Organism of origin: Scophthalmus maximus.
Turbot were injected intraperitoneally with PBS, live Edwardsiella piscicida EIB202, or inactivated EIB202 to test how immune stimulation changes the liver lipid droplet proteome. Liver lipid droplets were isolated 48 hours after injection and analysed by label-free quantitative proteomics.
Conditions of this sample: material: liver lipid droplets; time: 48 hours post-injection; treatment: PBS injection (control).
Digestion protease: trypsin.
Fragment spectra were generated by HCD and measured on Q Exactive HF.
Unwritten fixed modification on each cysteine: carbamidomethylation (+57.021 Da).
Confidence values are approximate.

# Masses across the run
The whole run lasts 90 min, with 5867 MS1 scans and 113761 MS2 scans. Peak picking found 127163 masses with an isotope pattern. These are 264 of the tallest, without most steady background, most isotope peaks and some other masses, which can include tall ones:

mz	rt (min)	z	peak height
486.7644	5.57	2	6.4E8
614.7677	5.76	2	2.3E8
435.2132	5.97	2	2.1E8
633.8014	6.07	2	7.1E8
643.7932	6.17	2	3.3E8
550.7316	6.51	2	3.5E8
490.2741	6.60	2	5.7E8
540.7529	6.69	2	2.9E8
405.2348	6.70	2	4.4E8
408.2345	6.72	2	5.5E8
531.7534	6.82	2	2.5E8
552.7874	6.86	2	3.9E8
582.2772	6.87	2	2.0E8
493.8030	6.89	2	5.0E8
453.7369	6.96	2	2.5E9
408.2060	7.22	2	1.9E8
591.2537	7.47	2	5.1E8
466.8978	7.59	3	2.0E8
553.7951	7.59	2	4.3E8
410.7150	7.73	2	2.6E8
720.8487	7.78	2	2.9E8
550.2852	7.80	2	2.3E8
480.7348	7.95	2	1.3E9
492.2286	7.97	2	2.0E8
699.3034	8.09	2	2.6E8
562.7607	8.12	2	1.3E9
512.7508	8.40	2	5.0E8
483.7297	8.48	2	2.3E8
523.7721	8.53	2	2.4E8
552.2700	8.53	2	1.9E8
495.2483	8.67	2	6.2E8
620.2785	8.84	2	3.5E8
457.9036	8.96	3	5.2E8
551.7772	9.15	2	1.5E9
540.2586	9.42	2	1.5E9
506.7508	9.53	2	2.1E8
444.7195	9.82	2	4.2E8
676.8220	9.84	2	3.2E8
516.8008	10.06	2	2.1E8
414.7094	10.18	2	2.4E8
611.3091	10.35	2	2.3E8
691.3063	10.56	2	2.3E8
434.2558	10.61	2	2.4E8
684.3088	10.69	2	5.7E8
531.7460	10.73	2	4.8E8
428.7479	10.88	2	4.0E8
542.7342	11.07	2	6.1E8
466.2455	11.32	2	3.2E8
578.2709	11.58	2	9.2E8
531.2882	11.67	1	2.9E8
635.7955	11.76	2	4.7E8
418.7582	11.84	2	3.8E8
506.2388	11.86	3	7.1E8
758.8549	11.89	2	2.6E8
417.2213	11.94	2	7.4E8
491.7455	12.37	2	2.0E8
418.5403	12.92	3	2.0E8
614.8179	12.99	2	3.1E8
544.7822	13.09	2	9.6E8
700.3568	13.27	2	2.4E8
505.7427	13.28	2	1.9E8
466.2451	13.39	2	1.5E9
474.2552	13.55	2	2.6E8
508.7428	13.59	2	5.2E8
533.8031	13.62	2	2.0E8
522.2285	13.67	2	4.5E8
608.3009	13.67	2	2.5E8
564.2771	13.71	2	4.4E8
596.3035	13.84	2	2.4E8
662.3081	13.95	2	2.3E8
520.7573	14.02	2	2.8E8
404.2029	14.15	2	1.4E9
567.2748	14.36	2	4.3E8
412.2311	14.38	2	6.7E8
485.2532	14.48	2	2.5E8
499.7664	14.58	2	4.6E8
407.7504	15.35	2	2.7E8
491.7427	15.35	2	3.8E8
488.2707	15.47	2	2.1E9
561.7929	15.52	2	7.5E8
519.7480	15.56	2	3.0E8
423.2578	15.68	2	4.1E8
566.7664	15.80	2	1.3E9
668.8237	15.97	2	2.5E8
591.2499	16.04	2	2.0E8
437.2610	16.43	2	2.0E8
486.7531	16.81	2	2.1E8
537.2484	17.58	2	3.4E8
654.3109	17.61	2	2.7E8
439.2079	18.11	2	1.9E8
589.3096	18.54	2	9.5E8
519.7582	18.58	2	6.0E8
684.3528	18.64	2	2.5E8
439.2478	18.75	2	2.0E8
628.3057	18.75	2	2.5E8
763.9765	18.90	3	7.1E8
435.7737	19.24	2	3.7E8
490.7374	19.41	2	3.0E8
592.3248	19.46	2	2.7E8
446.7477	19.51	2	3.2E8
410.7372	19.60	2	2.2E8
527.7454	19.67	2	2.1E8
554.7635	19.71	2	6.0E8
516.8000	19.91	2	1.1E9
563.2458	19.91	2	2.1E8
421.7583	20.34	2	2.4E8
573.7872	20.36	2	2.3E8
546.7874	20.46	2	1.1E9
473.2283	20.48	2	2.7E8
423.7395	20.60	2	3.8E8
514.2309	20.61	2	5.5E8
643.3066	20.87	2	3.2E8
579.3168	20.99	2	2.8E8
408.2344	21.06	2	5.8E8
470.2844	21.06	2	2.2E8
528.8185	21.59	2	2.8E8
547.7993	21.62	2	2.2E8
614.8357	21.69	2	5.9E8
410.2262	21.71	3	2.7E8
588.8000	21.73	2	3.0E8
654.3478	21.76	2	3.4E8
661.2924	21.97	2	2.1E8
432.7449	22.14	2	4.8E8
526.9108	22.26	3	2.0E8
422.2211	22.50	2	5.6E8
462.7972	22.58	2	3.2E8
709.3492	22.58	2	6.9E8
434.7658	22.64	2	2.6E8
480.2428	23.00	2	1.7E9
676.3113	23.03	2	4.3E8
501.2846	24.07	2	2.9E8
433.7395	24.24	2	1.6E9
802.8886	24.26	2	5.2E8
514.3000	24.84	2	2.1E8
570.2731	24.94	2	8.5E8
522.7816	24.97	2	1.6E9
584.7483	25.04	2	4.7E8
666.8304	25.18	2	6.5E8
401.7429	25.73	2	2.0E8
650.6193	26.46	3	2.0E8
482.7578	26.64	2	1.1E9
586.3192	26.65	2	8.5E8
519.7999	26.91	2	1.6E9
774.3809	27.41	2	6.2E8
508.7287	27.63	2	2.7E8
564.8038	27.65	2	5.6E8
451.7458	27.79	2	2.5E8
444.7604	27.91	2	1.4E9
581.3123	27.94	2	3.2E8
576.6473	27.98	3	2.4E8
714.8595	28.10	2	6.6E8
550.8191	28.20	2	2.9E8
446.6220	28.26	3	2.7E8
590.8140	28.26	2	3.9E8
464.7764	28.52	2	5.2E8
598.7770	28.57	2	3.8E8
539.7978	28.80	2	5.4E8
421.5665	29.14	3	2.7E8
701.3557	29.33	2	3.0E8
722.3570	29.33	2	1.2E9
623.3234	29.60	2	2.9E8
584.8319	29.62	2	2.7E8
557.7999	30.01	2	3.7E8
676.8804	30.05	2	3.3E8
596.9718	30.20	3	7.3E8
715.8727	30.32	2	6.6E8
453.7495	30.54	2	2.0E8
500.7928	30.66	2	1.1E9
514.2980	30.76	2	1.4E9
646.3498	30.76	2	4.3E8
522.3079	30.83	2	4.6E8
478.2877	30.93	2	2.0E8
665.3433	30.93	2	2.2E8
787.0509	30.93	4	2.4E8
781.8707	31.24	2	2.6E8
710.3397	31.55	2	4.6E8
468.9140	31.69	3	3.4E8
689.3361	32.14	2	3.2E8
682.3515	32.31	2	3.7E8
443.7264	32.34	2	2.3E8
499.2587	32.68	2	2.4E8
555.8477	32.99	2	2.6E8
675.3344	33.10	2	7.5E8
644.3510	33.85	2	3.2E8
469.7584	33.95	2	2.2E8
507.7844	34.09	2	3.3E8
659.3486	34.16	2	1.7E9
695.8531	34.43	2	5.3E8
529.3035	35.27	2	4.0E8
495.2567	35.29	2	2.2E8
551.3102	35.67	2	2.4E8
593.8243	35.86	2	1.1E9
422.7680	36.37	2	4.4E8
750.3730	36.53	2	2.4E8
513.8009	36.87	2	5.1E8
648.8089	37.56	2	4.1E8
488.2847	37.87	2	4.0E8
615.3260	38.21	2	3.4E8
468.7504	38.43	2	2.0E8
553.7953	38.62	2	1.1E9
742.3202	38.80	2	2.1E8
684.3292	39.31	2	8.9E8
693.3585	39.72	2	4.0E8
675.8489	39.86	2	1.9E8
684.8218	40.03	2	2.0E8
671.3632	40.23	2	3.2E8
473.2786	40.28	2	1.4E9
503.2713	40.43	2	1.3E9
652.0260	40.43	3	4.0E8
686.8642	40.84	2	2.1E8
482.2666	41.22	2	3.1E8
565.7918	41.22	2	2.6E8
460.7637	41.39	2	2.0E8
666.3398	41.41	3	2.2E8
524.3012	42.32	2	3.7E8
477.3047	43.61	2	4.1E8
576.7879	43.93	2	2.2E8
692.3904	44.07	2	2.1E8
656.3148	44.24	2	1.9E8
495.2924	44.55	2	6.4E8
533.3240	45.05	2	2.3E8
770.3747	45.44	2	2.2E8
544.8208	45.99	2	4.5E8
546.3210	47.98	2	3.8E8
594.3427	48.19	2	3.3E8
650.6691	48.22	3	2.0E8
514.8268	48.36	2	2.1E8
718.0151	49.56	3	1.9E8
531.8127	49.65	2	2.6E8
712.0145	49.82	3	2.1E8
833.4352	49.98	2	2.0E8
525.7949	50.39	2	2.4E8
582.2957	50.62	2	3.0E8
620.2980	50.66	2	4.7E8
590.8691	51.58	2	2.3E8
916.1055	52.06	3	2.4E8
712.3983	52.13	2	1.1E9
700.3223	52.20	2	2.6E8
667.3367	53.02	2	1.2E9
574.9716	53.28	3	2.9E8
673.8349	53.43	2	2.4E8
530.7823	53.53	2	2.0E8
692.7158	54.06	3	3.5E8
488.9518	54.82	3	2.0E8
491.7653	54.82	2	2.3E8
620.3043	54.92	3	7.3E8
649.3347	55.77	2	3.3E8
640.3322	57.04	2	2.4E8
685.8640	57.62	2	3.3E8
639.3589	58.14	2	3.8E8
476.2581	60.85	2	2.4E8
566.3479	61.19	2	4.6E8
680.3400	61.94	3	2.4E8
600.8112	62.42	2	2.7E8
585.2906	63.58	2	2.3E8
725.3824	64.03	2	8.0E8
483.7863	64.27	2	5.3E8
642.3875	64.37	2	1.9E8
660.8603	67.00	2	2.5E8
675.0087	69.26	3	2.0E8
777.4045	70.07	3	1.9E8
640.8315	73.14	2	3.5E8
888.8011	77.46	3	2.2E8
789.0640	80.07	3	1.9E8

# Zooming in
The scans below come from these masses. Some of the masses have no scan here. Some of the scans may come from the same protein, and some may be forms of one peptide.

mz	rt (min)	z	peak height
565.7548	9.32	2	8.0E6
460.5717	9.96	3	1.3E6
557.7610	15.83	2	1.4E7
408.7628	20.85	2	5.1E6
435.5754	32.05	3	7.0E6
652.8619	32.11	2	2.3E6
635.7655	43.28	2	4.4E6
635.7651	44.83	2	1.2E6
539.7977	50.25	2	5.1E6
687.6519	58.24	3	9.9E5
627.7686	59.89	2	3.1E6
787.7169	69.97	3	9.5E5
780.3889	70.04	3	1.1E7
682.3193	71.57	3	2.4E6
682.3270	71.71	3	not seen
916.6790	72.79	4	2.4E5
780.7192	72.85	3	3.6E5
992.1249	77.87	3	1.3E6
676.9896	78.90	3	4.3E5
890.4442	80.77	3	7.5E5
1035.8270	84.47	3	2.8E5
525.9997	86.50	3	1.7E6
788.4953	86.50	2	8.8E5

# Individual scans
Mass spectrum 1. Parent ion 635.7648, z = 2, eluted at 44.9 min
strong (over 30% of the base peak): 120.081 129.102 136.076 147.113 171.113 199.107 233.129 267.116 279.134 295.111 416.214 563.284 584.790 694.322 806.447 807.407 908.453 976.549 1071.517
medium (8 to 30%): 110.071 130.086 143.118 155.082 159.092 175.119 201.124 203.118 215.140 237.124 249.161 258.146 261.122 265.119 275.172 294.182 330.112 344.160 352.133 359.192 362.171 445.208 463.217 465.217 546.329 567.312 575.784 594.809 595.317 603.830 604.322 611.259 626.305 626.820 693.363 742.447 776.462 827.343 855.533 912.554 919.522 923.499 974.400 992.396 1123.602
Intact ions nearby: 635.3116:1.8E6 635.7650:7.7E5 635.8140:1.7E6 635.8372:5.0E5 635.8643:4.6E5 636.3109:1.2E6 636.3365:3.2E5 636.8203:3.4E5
Fragment matches: none
ID: no confident match

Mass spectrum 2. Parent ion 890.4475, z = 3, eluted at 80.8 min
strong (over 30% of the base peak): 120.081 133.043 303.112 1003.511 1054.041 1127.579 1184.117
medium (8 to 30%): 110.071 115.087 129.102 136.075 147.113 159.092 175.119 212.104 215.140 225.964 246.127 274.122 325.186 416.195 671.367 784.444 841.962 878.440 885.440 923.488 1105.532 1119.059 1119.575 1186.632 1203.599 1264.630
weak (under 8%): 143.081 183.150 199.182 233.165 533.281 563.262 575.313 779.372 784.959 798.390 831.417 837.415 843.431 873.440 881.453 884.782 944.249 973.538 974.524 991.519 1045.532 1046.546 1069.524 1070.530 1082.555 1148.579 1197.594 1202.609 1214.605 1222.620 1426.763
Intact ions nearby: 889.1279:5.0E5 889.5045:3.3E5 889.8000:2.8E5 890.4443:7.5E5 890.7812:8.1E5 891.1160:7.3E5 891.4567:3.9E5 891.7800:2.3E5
Fragment matches:
  115.087 a2
  120.081 immonium F
  133.043 immonium C(cam)
  136.075 immonium Y
  143.081 b2
  159.092 immonium W
  175.119 y1
  246.127 CL-CO internal
  274.122 CL internal
  303.112 b3
  416.195 b4
  533.281 y4
  563.262 b5
  671.367 y11++
  784.444 y13++
  841.962 y14++
  884.782 precursor-NH3+++
  923.488 y15++
  973.538 y8
  1003.511 y16++
  1045.532 y17-NH3++
  1054.041 y17++
  1119.059 y18-NH3++
  1127.579 y18++
  1184.117 y19++
ID: AACLFTCYDLLRPDVVLETAWR
Confidence: near certain, 99%
Other possibilities: none

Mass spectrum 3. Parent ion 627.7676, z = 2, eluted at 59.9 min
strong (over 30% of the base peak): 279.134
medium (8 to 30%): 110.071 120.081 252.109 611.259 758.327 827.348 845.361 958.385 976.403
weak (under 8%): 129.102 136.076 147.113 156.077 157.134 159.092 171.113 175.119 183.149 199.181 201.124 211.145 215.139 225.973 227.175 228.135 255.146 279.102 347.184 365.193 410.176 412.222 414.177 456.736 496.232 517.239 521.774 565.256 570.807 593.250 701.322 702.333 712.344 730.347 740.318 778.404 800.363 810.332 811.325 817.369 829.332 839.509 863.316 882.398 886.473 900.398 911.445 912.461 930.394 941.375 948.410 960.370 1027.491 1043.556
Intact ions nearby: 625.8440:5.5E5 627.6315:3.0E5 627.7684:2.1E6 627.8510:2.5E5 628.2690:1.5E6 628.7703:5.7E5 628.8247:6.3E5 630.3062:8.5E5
Fragment matches:
  110.071 immonium H
  120.081 immonium F
  136.076 immonium Y
  228.135 NI internal
  252.109 b2
  279.134 y2
  347.184 b3-H2O
  365.193 b3
  410.176 y3
  414.177 b7-H2O++
  496.232 b4
  593.250 b5-H2O
  611.259 b5
  740.318 b6-H2O
  758.327 b6
  817.369 a7
  827.348 b7-H2O
  845.361 b7
  948.410 a8
  958.385 b8-H2O
  976.403 b8
ID: HNIMDFSMPY
Confidence: near certain, 99%
Other possibilities: none

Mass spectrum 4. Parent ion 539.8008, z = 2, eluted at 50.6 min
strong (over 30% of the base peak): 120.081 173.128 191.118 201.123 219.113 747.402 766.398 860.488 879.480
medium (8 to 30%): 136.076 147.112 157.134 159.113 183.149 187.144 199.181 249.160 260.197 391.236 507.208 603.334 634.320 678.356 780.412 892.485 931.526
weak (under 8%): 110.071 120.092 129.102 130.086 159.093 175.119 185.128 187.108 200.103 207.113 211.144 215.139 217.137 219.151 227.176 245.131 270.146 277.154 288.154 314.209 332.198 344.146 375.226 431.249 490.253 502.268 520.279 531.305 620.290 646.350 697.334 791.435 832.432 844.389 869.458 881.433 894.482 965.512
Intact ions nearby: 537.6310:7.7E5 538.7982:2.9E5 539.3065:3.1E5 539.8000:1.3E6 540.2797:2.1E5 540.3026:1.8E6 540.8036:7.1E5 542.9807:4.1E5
Fragment matches:
  120.081 immonium F
  129.102 y1-H2O
  130.086 y1-NH3
  147.112 y1
  157.134 AI-CO internal
  185.128 AI internal
  191.118 a2
  199.181 IL-CO internal
  219.113 b2
  227.176 IL internal
  245.131 PF internal
  277.154 y2-NH3
  332.198 b3
  391.236 y3
  502.268 y4-H2O
  520.279 y4
  634.320 y5
  747.402 y6
  860.488 y7
  931.526 y8
ID: FAILNEPFK
Confidence: near certain, 99%
Other possibilities: none

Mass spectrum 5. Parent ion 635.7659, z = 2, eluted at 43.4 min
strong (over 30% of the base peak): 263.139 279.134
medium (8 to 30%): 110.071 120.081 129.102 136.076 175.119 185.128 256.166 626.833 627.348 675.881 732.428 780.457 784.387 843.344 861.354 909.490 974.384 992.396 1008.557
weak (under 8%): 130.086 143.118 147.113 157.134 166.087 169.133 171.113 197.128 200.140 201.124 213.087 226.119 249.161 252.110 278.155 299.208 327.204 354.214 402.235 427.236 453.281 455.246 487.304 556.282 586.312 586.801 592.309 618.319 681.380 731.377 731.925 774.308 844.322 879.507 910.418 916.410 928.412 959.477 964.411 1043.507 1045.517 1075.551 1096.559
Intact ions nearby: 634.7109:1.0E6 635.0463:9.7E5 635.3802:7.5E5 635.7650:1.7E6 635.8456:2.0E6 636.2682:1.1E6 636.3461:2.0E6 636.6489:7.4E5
Fragment matches:
  110.071 immonium H
  120.081 immonium F
  136.076 immonium Y
  252.110 b2
  279.134 y2
  843.344 b7-H2O
  844.322 b7-NH3
  861.354 b7
  974.384 b8-H2O
  992.396 b8
ID: HNIM[Oxidation]DFSMPY
Confidence: toss-up, 50%
Other possibilities: none

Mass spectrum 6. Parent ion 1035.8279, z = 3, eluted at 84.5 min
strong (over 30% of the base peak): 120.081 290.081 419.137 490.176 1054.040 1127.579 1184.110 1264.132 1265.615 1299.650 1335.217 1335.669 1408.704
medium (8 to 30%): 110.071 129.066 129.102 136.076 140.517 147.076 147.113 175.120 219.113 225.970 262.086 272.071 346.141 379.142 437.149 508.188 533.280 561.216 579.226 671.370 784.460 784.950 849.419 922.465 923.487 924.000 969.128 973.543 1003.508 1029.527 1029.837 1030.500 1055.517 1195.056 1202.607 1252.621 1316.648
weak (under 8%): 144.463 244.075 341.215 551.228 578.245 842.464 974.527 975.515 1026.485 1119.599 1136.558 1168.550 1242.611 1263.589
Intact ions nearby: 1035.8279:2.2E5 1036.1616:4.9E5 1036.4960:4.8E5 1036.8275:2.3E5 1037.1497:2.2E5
Compared with scan 2, the neutral mass is about 436.14 Da heavier. Recurring here: scan 2's y8, y11++, y13++, y15++, y16++, y17++, y18++ and y19++. Moved by the same mass: scan 2's b2 to 579.226 (b5 here).
Fragment matches:
  120.081 immonium F
  136.076 immonium Y
  175.120 y1
  219.113 FA internal
  262.086 a2
  272.071 b2-H2O
  290.081 b2
  379.142 CFA internal
  419.137 b3-H2O
  437.149 b3
  490.176 b4-H2O
  508.188 b4
  533.280 y4
  551.228 a5
  561.216 b5-H2O
  579.226 b5
  671.370 y11++
  784.460 y13++
  923.487 y15++
  973.543 y8
  1003.508 y16++
  1029.837 precursor-H2O+++
  1054.040 y17++
  1127.579 y18++
  1184.110 y19++
  1264.132 y20++
  1299.650 y21++
  1408.704 y23++
ID: ECFAACLFTCYDLLRPDVVLETAWR
Confidence: near certain, 99%
Other possibilities: none

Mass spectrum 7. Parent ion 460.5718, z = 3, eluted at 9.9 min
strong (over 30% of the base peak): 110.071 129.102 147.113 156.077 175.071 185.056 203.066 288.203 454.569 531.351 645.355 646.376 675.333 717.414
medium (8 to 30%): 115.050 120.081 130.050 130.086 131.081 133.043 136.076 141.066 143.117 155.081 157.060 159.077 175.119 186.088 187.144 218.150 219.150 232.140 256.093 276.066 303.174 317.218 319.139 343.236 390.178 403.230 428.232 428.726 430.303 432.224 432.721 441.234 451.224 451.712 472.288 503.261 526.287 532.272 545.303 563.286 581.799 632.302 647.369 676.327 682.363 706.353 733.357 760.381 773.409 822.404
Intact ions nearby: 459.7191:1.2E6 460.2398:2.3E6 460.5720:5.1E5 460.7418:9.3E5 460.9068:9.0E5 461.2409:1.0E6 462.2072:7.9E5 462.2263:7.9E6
Fragment matches:
  110.071 immonium H
  175.119 y1
  303.174 y2
  432.224 y3
  432.721 y7-NH3++
  441.234 y7++
  454.569 precursor-H2O+++
  526.287 y9++
  545.303 y4
  581.799 y10-H2O++
  682.363 y5
ID: QAEGIQAHLEQR
Confidence: very likely, 90%
Other possibilities: none
Probable second peptide in the scan: DSADTIVAK (2+, m/z 460.24): y1 147.113, b2 203.066, y2 218.150, y3 317.218, y4 430.303, y5 531.351, y6 646.376, y7 717.414

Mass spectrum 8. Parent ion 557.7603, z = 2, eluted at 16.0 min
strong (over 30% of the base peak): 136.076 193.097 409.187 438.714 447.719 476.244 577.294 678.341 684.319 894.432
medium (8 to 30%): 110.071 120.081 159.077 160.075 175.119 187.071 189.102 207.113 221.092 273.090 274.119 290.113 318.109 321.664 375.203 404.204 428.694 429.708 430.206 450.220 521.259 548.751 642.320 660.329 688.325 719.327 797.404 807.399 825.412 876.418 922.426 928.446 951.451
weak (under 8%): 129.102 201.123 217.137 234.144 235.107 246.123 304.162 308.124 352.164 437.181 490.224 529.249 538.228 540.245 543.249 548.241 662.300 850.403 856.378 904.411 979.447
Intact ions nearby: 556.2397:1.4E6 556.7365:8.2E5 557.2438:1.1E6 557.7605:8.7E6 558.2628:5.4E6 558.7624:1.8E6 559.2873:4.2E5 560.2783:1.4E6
Fragment matches:
  129.102 y1-H2O
  136.076 immonium Y
  159.077 a2
  187.071 b2
  234.144 y2
  290.113 a3
  318.109 b3
  450.220 y4
  521.259 y5
  548.751 precursor-H2O++
  684.319 y6
  797.404 y7
  928.446 y8
ID: DAMLYASESK
Confidence: near certain, 99%
Other possibilities: none

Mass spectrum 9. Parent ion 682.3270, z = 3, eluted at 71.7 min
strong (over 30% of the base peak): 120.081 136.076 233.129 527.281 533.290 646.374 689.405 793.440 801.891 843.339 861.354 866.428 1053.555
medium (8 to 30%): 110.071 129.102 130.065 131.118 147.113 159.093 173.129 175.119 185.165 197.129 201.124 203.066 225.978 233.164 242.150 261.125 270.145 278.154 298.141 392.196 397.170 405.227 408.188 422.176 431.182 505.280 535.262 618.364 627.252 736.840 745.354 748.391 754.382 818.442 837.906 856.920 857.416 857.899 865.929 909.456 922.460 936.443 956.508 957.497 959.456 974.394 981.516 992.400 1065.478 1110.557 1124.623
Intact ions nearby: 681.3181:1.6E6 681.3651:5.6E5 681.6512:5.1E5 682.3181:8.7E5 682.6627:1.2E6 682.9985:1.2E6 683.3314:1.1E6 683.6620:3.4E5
Fragment matches:
  110.071 immonium H
  120.081 immonium F
  136.076 immonium Y
  175.119 y1
  242.150 IQ internal
  261.125 IM[Oxidation] internal
  405.227 y3
  422.176 b7-H2O++
  431.182 b7++
  527.281 y8++
  533.290 y4
  627.252 b5
  646.374 y5
  793.440 y6
  843.339 b7-H2O
  861.354 b7
  956.508 y7
  974.394 b8-H2O
  992.400 b8
  1053.555 y8
ID: HNIM[Oxidation]DFSMPYFIQVMR
Confidence: very likely, 90%
Other possibilities: none

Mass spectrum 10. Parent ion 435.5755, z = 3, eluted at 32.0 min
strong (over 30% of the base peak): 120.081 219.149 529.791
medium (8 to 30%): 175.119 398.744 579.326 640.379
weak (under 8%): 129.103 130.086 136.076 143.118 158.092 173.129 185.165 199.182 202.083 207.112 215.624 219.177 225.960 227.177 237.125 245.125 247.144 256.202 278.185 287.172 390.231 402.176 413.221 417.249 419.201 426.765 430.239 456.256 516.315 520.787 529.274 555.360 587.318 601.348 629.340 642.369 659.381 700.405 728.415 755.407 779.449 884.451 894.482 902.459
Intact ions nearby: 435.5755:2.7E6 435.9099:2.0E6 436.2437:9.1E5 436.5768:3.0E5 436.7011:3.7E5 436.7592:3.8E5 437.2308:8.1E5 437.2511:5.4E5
Fragment matches:
  120.081 immonium F
  158.092 y1-NH3
  175.119 y1
  207.112 y4-NH3++
  215.624 y4++
  219.149 a2
  245.125 y2-NH3
  247.144 b2
  390.231 y7-NH3++
  398.744 y7++
  419.201 FDR internal
  430.239 y4
  456.256 y8++
  520.787 y9-H2O++
  529.791 y9++
  579.326 y10++
  640.379 y6
  779.449 y7-NH3
  894.482 y8-NH3
ID: FVFDRPLPASR
Confidence: near certain, 99%
Other possibilities: none

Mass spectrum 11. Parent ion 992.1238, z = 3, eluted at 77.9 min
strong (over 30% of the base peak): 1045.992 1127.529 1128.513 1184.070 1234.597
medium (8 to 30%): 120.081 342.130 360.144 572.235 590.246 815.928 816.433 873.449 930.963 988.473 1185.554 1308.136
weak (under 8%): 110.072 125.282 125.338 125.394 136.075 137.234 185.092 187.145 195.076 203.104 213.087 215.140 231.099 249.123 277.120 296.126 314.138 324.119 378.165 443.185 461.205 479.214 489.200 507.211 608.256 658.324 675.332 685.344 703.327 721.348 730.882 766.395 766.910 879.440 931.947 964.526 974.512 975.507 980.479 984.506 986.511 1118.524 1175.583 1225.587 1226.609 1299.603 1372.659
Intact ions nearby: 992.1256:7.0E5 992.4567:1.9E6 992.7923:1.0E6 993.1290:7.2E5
Fragment matches:
  120.081 immonium F
  136.075 immonium Y
  187.145 TI-CO internal
  203.104 a2
  213.087 b2-H2O
  215.140 TI internal
  231.099 b2
  249.123 FT internal
  277.120 EF internal
  342.130 b3-H2O
  360.144 b3
  479.214 a4
  489.200 b4-H2O
  507.211 b4
  590.246 b5-H2O
  608.256 b5
  703.327 b6-H2O
  721.348 b6
  730.882 y12++
  766.395 y13++
  815.928 y14++
  816.433 y14++ 13C
  873.449 y15++
  930.963 y16++
  984.506 y8
  988.473 y17++
  1045.992 y18++
  1118.524 y19-H2O++
  1127.529 y19++
  1184.070 y20++
  1225.587 y21-H2O++
  1234.597 y21++
  1299.603 y22-NH3++
  1308.136 y22++
  1372.659 y23++
ID: ETEFTIYDDDDVASFLEGLEERPQR
Confidence: near certain, 99%
Other possibilities: none

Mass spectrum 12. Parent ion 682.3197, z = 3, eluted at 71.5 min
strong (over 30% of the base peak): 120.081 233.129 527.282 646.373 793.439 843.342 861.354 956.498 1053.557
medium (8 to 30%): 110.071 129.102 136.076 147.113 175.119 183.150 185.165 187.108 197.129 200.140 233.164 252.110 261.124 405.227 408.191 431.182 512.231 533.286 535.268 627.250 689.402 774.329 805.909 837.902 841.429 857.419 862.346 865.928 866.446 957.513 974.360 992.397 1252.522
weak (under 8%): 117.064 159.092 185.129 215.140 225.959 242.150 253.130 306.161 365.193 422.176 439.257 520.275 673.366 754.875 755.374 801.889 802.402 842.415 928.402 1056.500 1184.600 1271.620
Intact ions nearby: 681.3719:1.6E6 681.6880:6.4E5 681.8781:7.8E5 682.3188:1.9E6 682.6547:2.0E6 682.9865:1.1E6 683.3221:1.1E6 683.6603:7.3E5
Same precursor as scan 9 and at about the same time. The peaks in common include scan 9's y1, y3, y4, y5, y6, y7, y8 and y8++.
Fragment matches:
  110.071 immonium H
  120.081 immonium F
  136.076 immonium Y
  175.119 y1
  233.129 PY-CO internal
  242.150 IQ internal
  252.110 b2
  261.124 PY internal
  306.161 y2
  365.193 b3
  405.227 y3
  408.191 PYF internal
  422.176 b7-H2O++
  431.182 b7++
  512.231 b4
  527.282 y8++
  533.286 y4
  627.250 b5
  646.373 y5
  774.329 b6
  793.439 y6
  843.342 b7-H2O
  861.354 b7
  928.402 b8-CH4SO
  956.498 y7
  992.397 b8
  1053.557 y8
  1184.600 y9
  1252.522 b10
  1271.620 y10
ID: HNIM[Oxidation]DFSMPYFIQVMR
Confidence: near certain, 99%
Other possibilities: none

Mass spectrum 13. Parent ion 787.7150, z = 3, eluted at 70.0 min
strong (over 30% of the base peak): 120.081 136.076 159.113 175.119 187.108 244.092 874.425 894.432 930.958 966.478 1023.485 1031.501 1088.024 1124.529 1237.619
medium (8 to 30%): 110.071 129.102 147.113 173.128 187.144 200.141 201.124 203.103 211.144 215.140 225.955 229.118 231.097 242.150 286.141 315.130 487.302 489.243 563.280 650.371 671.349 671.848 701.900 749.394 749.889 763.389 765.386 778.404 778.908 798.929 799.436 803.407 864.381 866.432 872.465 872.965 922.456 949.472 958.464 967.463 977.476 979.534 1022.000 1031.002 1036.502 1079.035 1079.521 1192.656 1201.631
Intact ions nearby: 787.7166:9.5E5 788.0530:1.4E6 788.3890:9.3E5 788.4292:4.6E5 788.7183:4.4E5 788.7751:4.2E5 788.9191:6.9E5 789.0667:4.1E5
Fragment matches: none
ID: unknown

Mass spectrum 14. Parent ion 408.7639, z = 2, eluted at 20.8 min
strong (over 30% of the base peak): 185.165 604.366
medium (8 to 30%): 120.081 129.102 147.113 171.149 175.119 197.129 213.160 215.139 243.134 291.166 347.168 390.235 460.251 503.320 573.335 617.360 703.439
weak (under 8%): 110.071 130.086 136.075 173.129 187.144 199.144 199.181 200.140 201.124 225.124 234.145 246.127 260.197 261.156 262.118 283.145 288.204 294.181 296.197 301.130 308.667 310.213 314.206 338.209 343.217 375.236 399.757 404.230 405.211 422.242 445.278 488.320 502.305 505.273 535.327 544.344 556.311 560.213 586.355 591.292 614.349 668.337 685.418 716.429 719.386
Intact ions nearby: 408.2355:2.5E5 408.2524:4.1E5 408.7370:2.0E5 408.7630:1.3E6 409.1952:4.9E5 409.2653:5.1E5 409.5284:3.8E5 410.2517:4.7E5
Fragment matches:
  129.102 y1-H2O
  130.086 y1-NH3
  147.113 y1
  173.129 VT-CO internal
  185.165 a2
  187.144 TL-CO internal
  197.129 TL-H2O internal
  201.124 VT internal
  213.160 b2
  215.139 TL internal
  234.145 y2
  291.166 y3
  296.197 b3-H2O
  314.206 b3
  343.217 y7-H2O++
  390.235 y4
  399.757 precursor-H2O++
  503.320 y5
  586.355 y6-H2O
  604.366 y6
  685.418 y7-H2O
  703.439 y7
ID: LVTLVGSK
Confidence: near certain, 99%
Other possibilities: none

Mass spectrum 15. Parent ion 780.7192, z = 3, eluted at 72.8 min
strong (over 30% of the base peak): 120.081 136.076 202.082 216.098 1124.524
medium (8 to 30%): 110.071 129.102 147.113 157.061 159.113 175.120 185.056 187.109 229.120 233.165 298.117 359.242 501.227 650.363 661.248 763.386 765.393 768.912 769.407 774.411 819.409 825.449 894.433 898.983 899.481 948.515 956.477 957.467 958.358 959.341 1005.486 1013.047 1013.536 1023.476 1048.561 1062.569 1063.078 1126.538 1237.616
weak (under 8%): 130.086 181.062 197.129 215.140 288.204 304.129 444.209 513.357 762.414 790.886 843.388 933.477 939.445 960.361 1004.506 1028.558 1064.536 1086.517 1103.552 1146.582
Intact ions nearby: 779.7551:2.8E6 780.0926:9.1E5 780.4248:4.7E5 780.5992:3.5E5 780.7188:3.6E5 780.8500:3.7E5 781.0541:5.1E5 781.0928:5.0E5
Fragment matches:
  120.081 immonium F
  136.076 immonium Y
  159.113 a2
  175.120 y1
  187.109 b2
  197.129 IT-H2O internal
  215.140 IT internal
  229.120 LN[Deamidated] internal
  288.204 y2
  359.242 y3
  501.227 b5
  650.363 y5
  765.393 y6
  843.388 b8
  894.433 y7
  939.445 b9-NH3
  956.477 b9
  1023.476 y8
  1086.517 b10-NH3
  1103.552 b10
  1124.524 y9
  1237.616 y10
ID: SVNEALN[Deamidated]NLFITEEDYQALR
Confidence: likely, 65%
Other possibilities: SVNEALNN[Deamidated]LFITEEDYQALR (long shot, 30%)
Same sequence; the site is what is uncertain.

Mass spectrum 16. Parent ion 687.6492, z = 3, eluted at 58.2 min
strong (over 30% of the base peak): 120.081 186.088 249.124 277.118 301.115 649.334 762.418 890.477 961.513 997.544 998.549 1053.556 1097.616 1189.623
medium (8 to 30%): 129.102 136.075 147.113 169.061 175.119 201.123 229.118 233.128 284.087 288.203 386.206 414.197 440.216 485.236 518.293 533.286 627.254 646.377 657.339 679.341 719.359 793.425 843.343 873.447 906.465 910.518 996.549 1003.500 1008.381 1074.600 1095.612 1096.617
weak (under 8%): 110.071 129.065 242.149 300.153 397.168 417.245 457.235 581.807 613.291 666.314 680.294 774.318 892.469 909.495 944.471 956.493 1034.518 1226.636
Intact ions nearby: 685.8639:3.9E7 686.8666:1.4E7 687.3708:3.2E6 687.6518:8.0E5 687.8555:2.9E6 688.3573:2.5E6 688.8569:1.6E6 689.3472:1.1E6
Against scan 9, this peptide measures about 15.97 Da heavier. Shared peaks include that scan's b5, y1, y4, y5, y6, y7 and y8. Shifted by that mass: scan 9's b8 to 1008.381.
Fragment matches:
  110.071 immonium H
  120.081 immonium F
  136.075 immonium Y
  175.119 y1
  533.286 y4
  627.254 b5
  646.377 y5
  666.314 precursor-CH4SO+++
  774.318 b6
  793.425 y6
  843.343 b7-H2O
  956.493 y7
  1008.381 b8
  1053.556 y8
ID: HNIM[Oxidation]DFSM[Oxidation]PYFIQVMR
Confidence: near certain, 99%
Other possibilities: none

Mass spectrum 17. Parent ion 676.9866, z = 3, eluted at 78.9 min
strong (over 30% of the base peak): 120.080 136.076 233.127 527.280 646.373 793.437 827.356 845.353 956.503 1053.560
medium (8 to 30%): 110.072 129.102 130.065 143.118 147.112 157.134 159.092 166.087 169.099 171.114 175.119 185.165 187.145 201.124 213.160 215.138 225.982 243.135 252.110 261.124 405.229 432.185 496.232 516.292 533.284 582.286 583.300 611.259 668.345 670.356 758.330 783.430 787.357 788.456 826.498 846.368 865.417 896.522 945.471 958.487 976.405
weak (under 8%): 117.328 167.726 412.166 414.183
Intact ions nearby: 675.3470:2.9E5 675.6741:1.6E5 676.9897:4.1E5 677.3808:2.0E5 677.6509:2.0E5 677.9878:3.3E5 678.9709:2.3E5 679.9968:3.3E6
Against scan 12, the neutral mass is about 16.00 Da lighter. Shared peaks include that scan's y1, y3, y4, y5, y6, y7, y8 and y8++. Shifted by that mass: that scan's b4 to 496.232, b5 to 611.259, b6 to 758.330, b7 to 845.353, b8 to 976.405.
Fragment matches:
  110.072 immonium H
  120.080 immonium F
  136.076 immonium Y
  175.119 y1
  233.127 PY-CO internal
  252.110 b2
  261.124 PY internal
  405.229 y3
  414.183 b7-H2O++
  496.232 b4
  527.280 y8++
  533.284 y4
  611.259 b5
  646.373 y5
  758.330 b6
  793.437 y6
  827.356 b7-H2O
  845.353 b7
  956.503 y7
  976.405 b8
  1053.560 y8
ID: HNIMDFSMPYFIQVMR
Confidence: near certain, 99%
Other possibilities: none

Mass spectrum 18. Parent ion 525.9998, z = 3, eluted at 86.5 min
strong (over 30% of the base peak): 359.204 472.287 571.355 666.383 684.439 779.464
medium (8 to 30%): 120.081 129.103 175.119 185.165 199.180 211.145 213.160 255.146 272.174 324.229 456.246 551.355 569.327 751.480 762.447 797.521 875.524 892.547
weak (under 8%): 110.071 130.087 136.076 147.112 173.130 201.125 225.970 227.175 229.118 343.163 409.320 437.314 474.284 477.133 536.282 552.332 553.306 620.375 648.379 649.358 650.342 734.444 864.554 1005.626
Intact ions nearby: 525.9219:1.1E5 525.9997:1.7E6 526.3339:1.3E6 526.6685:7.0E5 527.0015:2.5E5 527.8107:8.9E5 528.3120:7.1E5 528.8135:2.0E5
Fragment matches:
  175.119 y1
  185.165 IV-CO internal
  199.180 LL-CO internal
  211.145 b2
  213.160 IV internal
  227.175 LL internal
  229.118 DL internal
  255.146 y2-NH3
  272.174 y2
  324.229 b3
  343.163 LND internal
  359.204 y3
  409.320 a4
  437.314 b4
  456.246 LLND internal
  472.287 y4
  551.355 b5
  571.355 y5
  648.379 b6-H2O
  649.358 b6-NH3
  666.383 b6
  684.439 y6
  762.447 b7-NH3
  779.464 b7
  797.521 y7
  864.554 a8
  875.524 b8-NH3
  892.547 b8
  1005.626 b9
ID: PLLLNDLLIVLSPR
Confidence: near certain, 99%
Other possibilities: none

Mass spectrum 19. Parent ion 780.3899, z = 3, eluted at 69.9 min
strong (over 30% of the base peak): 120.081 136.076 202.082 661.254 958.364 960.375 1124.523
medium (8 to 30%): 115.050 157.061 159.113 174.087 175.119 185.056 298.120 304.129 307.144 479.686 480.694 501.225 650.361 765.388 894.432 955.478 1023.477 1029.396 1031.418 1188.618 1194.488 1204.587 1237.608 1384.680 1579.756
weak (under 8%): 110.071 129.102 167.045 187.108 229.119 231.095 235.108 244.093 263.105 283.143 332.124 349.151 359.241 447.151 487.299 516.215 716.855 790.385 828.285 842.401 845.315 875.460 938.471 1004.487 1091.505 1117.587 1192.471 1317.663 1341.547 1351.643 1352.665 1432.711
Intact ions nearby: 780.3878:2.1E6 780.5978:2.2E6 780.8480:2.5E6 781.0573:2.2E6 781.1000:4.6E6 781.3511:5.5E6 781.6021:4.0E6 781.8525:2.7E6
Fragment matches:
  120.081 immonium F
  136.076 immonium Y
  159.113 a2
  175.119 y1
  187.108 b2
  244.093 NE internal
  283.143 b3-H2O
  359.241 y3
  487.299 y4
  650.361 y5
  765.388 y6
  842.401 b8
  894.432 y7
  955.478 b9
  1023.477 y8
  1124.523 y9
  1237.608 y10
  1384.680 y11
ID: SVNEALNNLFITEEDYQALR
Confidence: near certain, 99%
Other possibilities: none

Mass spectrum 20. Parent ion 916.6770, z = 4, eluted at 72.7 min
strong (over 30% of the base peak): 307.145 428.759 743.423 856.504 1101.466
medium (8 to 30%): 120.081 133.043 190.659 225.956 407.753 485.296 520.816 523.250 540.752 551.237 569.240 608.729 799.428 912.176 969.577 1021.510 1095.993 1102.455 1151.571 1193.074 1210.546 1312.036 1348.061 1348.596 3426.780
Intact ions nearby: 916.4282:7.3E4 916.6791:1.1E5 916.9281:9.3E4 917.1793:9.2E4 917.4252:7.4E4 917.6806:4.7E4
Fragment matches:
  120.081 immonium F
  133.043 immonium C(cam)
  307.145 y2
  428.759 b8++
  485.296 b9++
  520.816 b10++
  551.237 y9++
  569.240 y4
  743.423 b7
  856.504 b8
  912.176 precursor-NH3++++
  969.577 b9
  1101.466 y9
  1193.074 b22-NH3++
  1312.036 y22++
ID: RPYGVGLLIAGFDDM[Oxidation]GPHIFQTCPSANYFDCK with an M+1 precursor
Confidence: toss-up, 45%
Other possibilities: RPYGVGLLIAGFDDM[Oxidation]GPHIFQ[Deamidated]TCPSANYFDCK (long shot, 10%)
A deamidated peptide is hard to tell from a heavier isotope of the unmodified one.

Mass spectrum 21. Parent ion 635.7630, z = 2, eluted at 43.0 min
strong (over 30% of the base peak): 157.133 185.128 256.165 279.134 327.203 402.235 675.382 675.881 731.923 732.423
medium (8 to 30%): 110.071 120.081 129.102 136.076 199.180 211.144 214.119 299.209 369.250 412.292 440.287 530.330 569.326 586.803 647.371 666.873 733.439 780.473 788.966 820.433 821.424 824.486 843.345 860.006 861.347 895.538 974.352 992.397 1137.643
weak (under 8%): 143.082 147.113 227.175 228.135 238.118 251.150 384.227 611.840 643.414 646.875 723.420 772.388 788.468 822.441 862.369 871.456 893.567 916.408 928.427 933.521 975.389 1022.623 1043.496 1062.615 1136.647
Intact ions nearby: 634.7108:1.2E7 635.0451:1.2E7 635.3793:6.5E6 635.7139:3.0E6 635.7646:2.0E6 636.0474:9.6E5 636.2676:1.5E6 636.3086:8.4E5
Fragment matches: none
ID: unidentified

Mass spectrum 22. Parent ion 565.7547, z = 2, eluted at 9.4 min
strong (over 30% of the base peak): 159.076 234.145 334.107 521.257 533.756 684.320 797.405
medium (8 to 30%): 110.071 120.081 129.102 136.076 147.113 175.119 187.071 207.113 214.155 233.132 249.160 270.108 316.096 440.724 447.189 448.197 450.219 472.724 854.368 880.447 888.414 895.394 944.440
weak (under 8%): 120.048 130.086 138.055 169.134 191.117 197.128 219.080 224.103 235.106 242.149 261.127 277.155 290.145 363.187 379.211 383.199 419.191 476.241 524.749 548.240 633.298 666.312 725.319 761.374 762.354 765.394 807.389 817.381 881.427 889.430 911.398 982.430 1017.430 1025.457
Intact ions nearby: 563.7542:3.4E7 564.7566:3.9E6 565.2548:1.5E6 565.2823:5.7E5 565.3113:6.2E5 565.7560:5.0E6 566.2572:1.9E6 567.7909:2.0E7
Against scan 8, the neutral mass is about 15.99 Da heavier. Shared peaks include scan 8's b2, y2, y4, y5, y6 and y7. Moved by the same mass: that scan's b3 to 334.107, y8 to 944.440.
Fragment matches:
  129.102 y1-H2O
  130.086 y1-NH3
  136.076 immonium Y
  147.113 y1
  159.076 a2
  187.071 b2
  207.113 YA-CO internal
  219.080 AM[Oxidation] internal
  233.132 M[Oxidation]L-CO internal
  234.145 y2
  235.106 YA internal
  249.160 LY-CO internal
  261.127 M[Oxidation]L internal
  270.108 b3-CH4SO
  277.155 LY internal
  316.096 b3-H2O
  334.107 b3
  363.187 y3
  440.724 y8-CH4SO++
  447.189 b4
  450.219 y4
  472.724 y8++
  521.257 y5
  533.756 precursor-CH4SO++
  666.312 y6-H2O
  684.320 y6
  797.405 y7
  880.447 y8-CH4SO
  944.440 y8
ID: DAM[Oxidation]LYASESK
Confidence: near certain, 99%
Other possibilities: none

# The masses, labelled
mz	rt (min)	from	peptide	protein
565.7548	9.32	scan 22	DAM[Oxidation]LYASESK	Clathrin heavy chain (A0A2U9B938)
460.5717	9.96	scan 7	QAEGIQAHLEQR	Putative tripartite motif-containing protein 16-like (A0A2U9CQY4)
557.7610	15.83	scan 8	DAMLYASESK	Clathrin heavy chain (A0A2U9B938)
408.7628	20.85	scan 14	LVTLVGSK	Proteasome subunit alpha type-1 (A0A6A4TDS4)
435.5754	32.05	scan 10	FVFDRPLPASR	Proteasome subunit alpha type-1 (A0A6A4TDS4)
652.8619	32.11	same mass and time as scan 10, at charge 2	FVFDRPLPASR	Proteasome subunit alpha type-1 (A0A6A4TDS4)
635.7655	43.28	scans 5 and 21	HNIM[Oxidation]DFSMPY (only a guess)	Clathrin heavy chain (A0A2U9B938), if the peptide is right
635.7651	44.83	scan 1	unknown	-
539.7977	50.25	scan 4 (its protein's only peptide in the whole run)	FAILNEPFK	chd4b (rests on one peptide)
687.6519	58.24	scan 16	HNIM[Oxidation]DFSM[Oxidation]PYFIQVMR	Clathrin heavy chain (A0A2U9B938)
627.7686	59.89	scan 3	HNIMDFSMPY	Clathrin heavy chain (A0A2U9B938)
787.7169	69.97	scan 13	unknown	-
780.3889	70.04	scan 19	SVNEALNNLFITEEDYQALR	Clathrin heavy chain (A0A2U9B938)
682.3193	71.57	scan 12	HNIM[Oxidation]DFSMPYFIQVMR	Clathrin heavy chain (A0A2U9B938)
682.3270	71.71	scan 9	HNIM[Oxidation]DFSMPYFIQVMR	Clathrin heavy chain (A0A2U9B938)
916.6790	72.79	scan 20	RPYGVGLLIAGFDDM[Oxidation]GPHIFQTCPSANYFDCK with an M+1 precursor (only a guess)	Proteasome subunit alpha type-1 (A0A6A4TDS4), if the peptide is right
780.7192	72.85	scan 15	SVNEALN[Deamidated]NLFITEEDYQALR (site uncertain)	Clathrin heavy chain (A0A2U9B938)
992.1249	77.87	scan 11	ETEFTIYDDDDVASFLEGLEERPQR	Proteasome subunit alpha type-1 (A0A6A4TDS4)
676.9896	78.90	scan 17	HNIMDFSMPYFIQVMR	Clathrin heavy chain (A0A2U9B938)
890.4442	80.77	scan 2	AACLFTCYDLLRPDVVLETAWR	Clathrin heavy chain (A0A2U9B938)
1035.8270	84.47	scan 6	ECFAACLFTCYDLLRPDVVLETAWR	Clathrin heavy chain (A0A2U9B938)
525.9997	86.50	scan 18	PLLLNDLLIVLSPR	Clathrin heavy chain (A0A2U9B938)
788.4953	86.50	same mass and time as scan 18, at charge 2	PLLLNDLLIVLSPR	Clathrin heavy chain (A0A2U9B938)

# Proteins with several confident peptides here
- Scans 2, 3, 6, 8, 9, 12, 15, 16, 17, 18, 19 and 22: 7 peptides of Clathrin heavy chain (F2P81_008543, A0A2U9B938). These scans cover residues 1416-1429, 1462-1481, 1536-1545 and 1564-1604 of its 1678 residues. Scan 5 may belong here too.
- Scans 10, 11 and 14: 3 peptides of Proteasome subunit alpha type-1 (F2P81_006300, A0A6A4TDS4). These scans cover residues 238-256 and 359-383 of its 403 residues. Scan 20 may belong here too.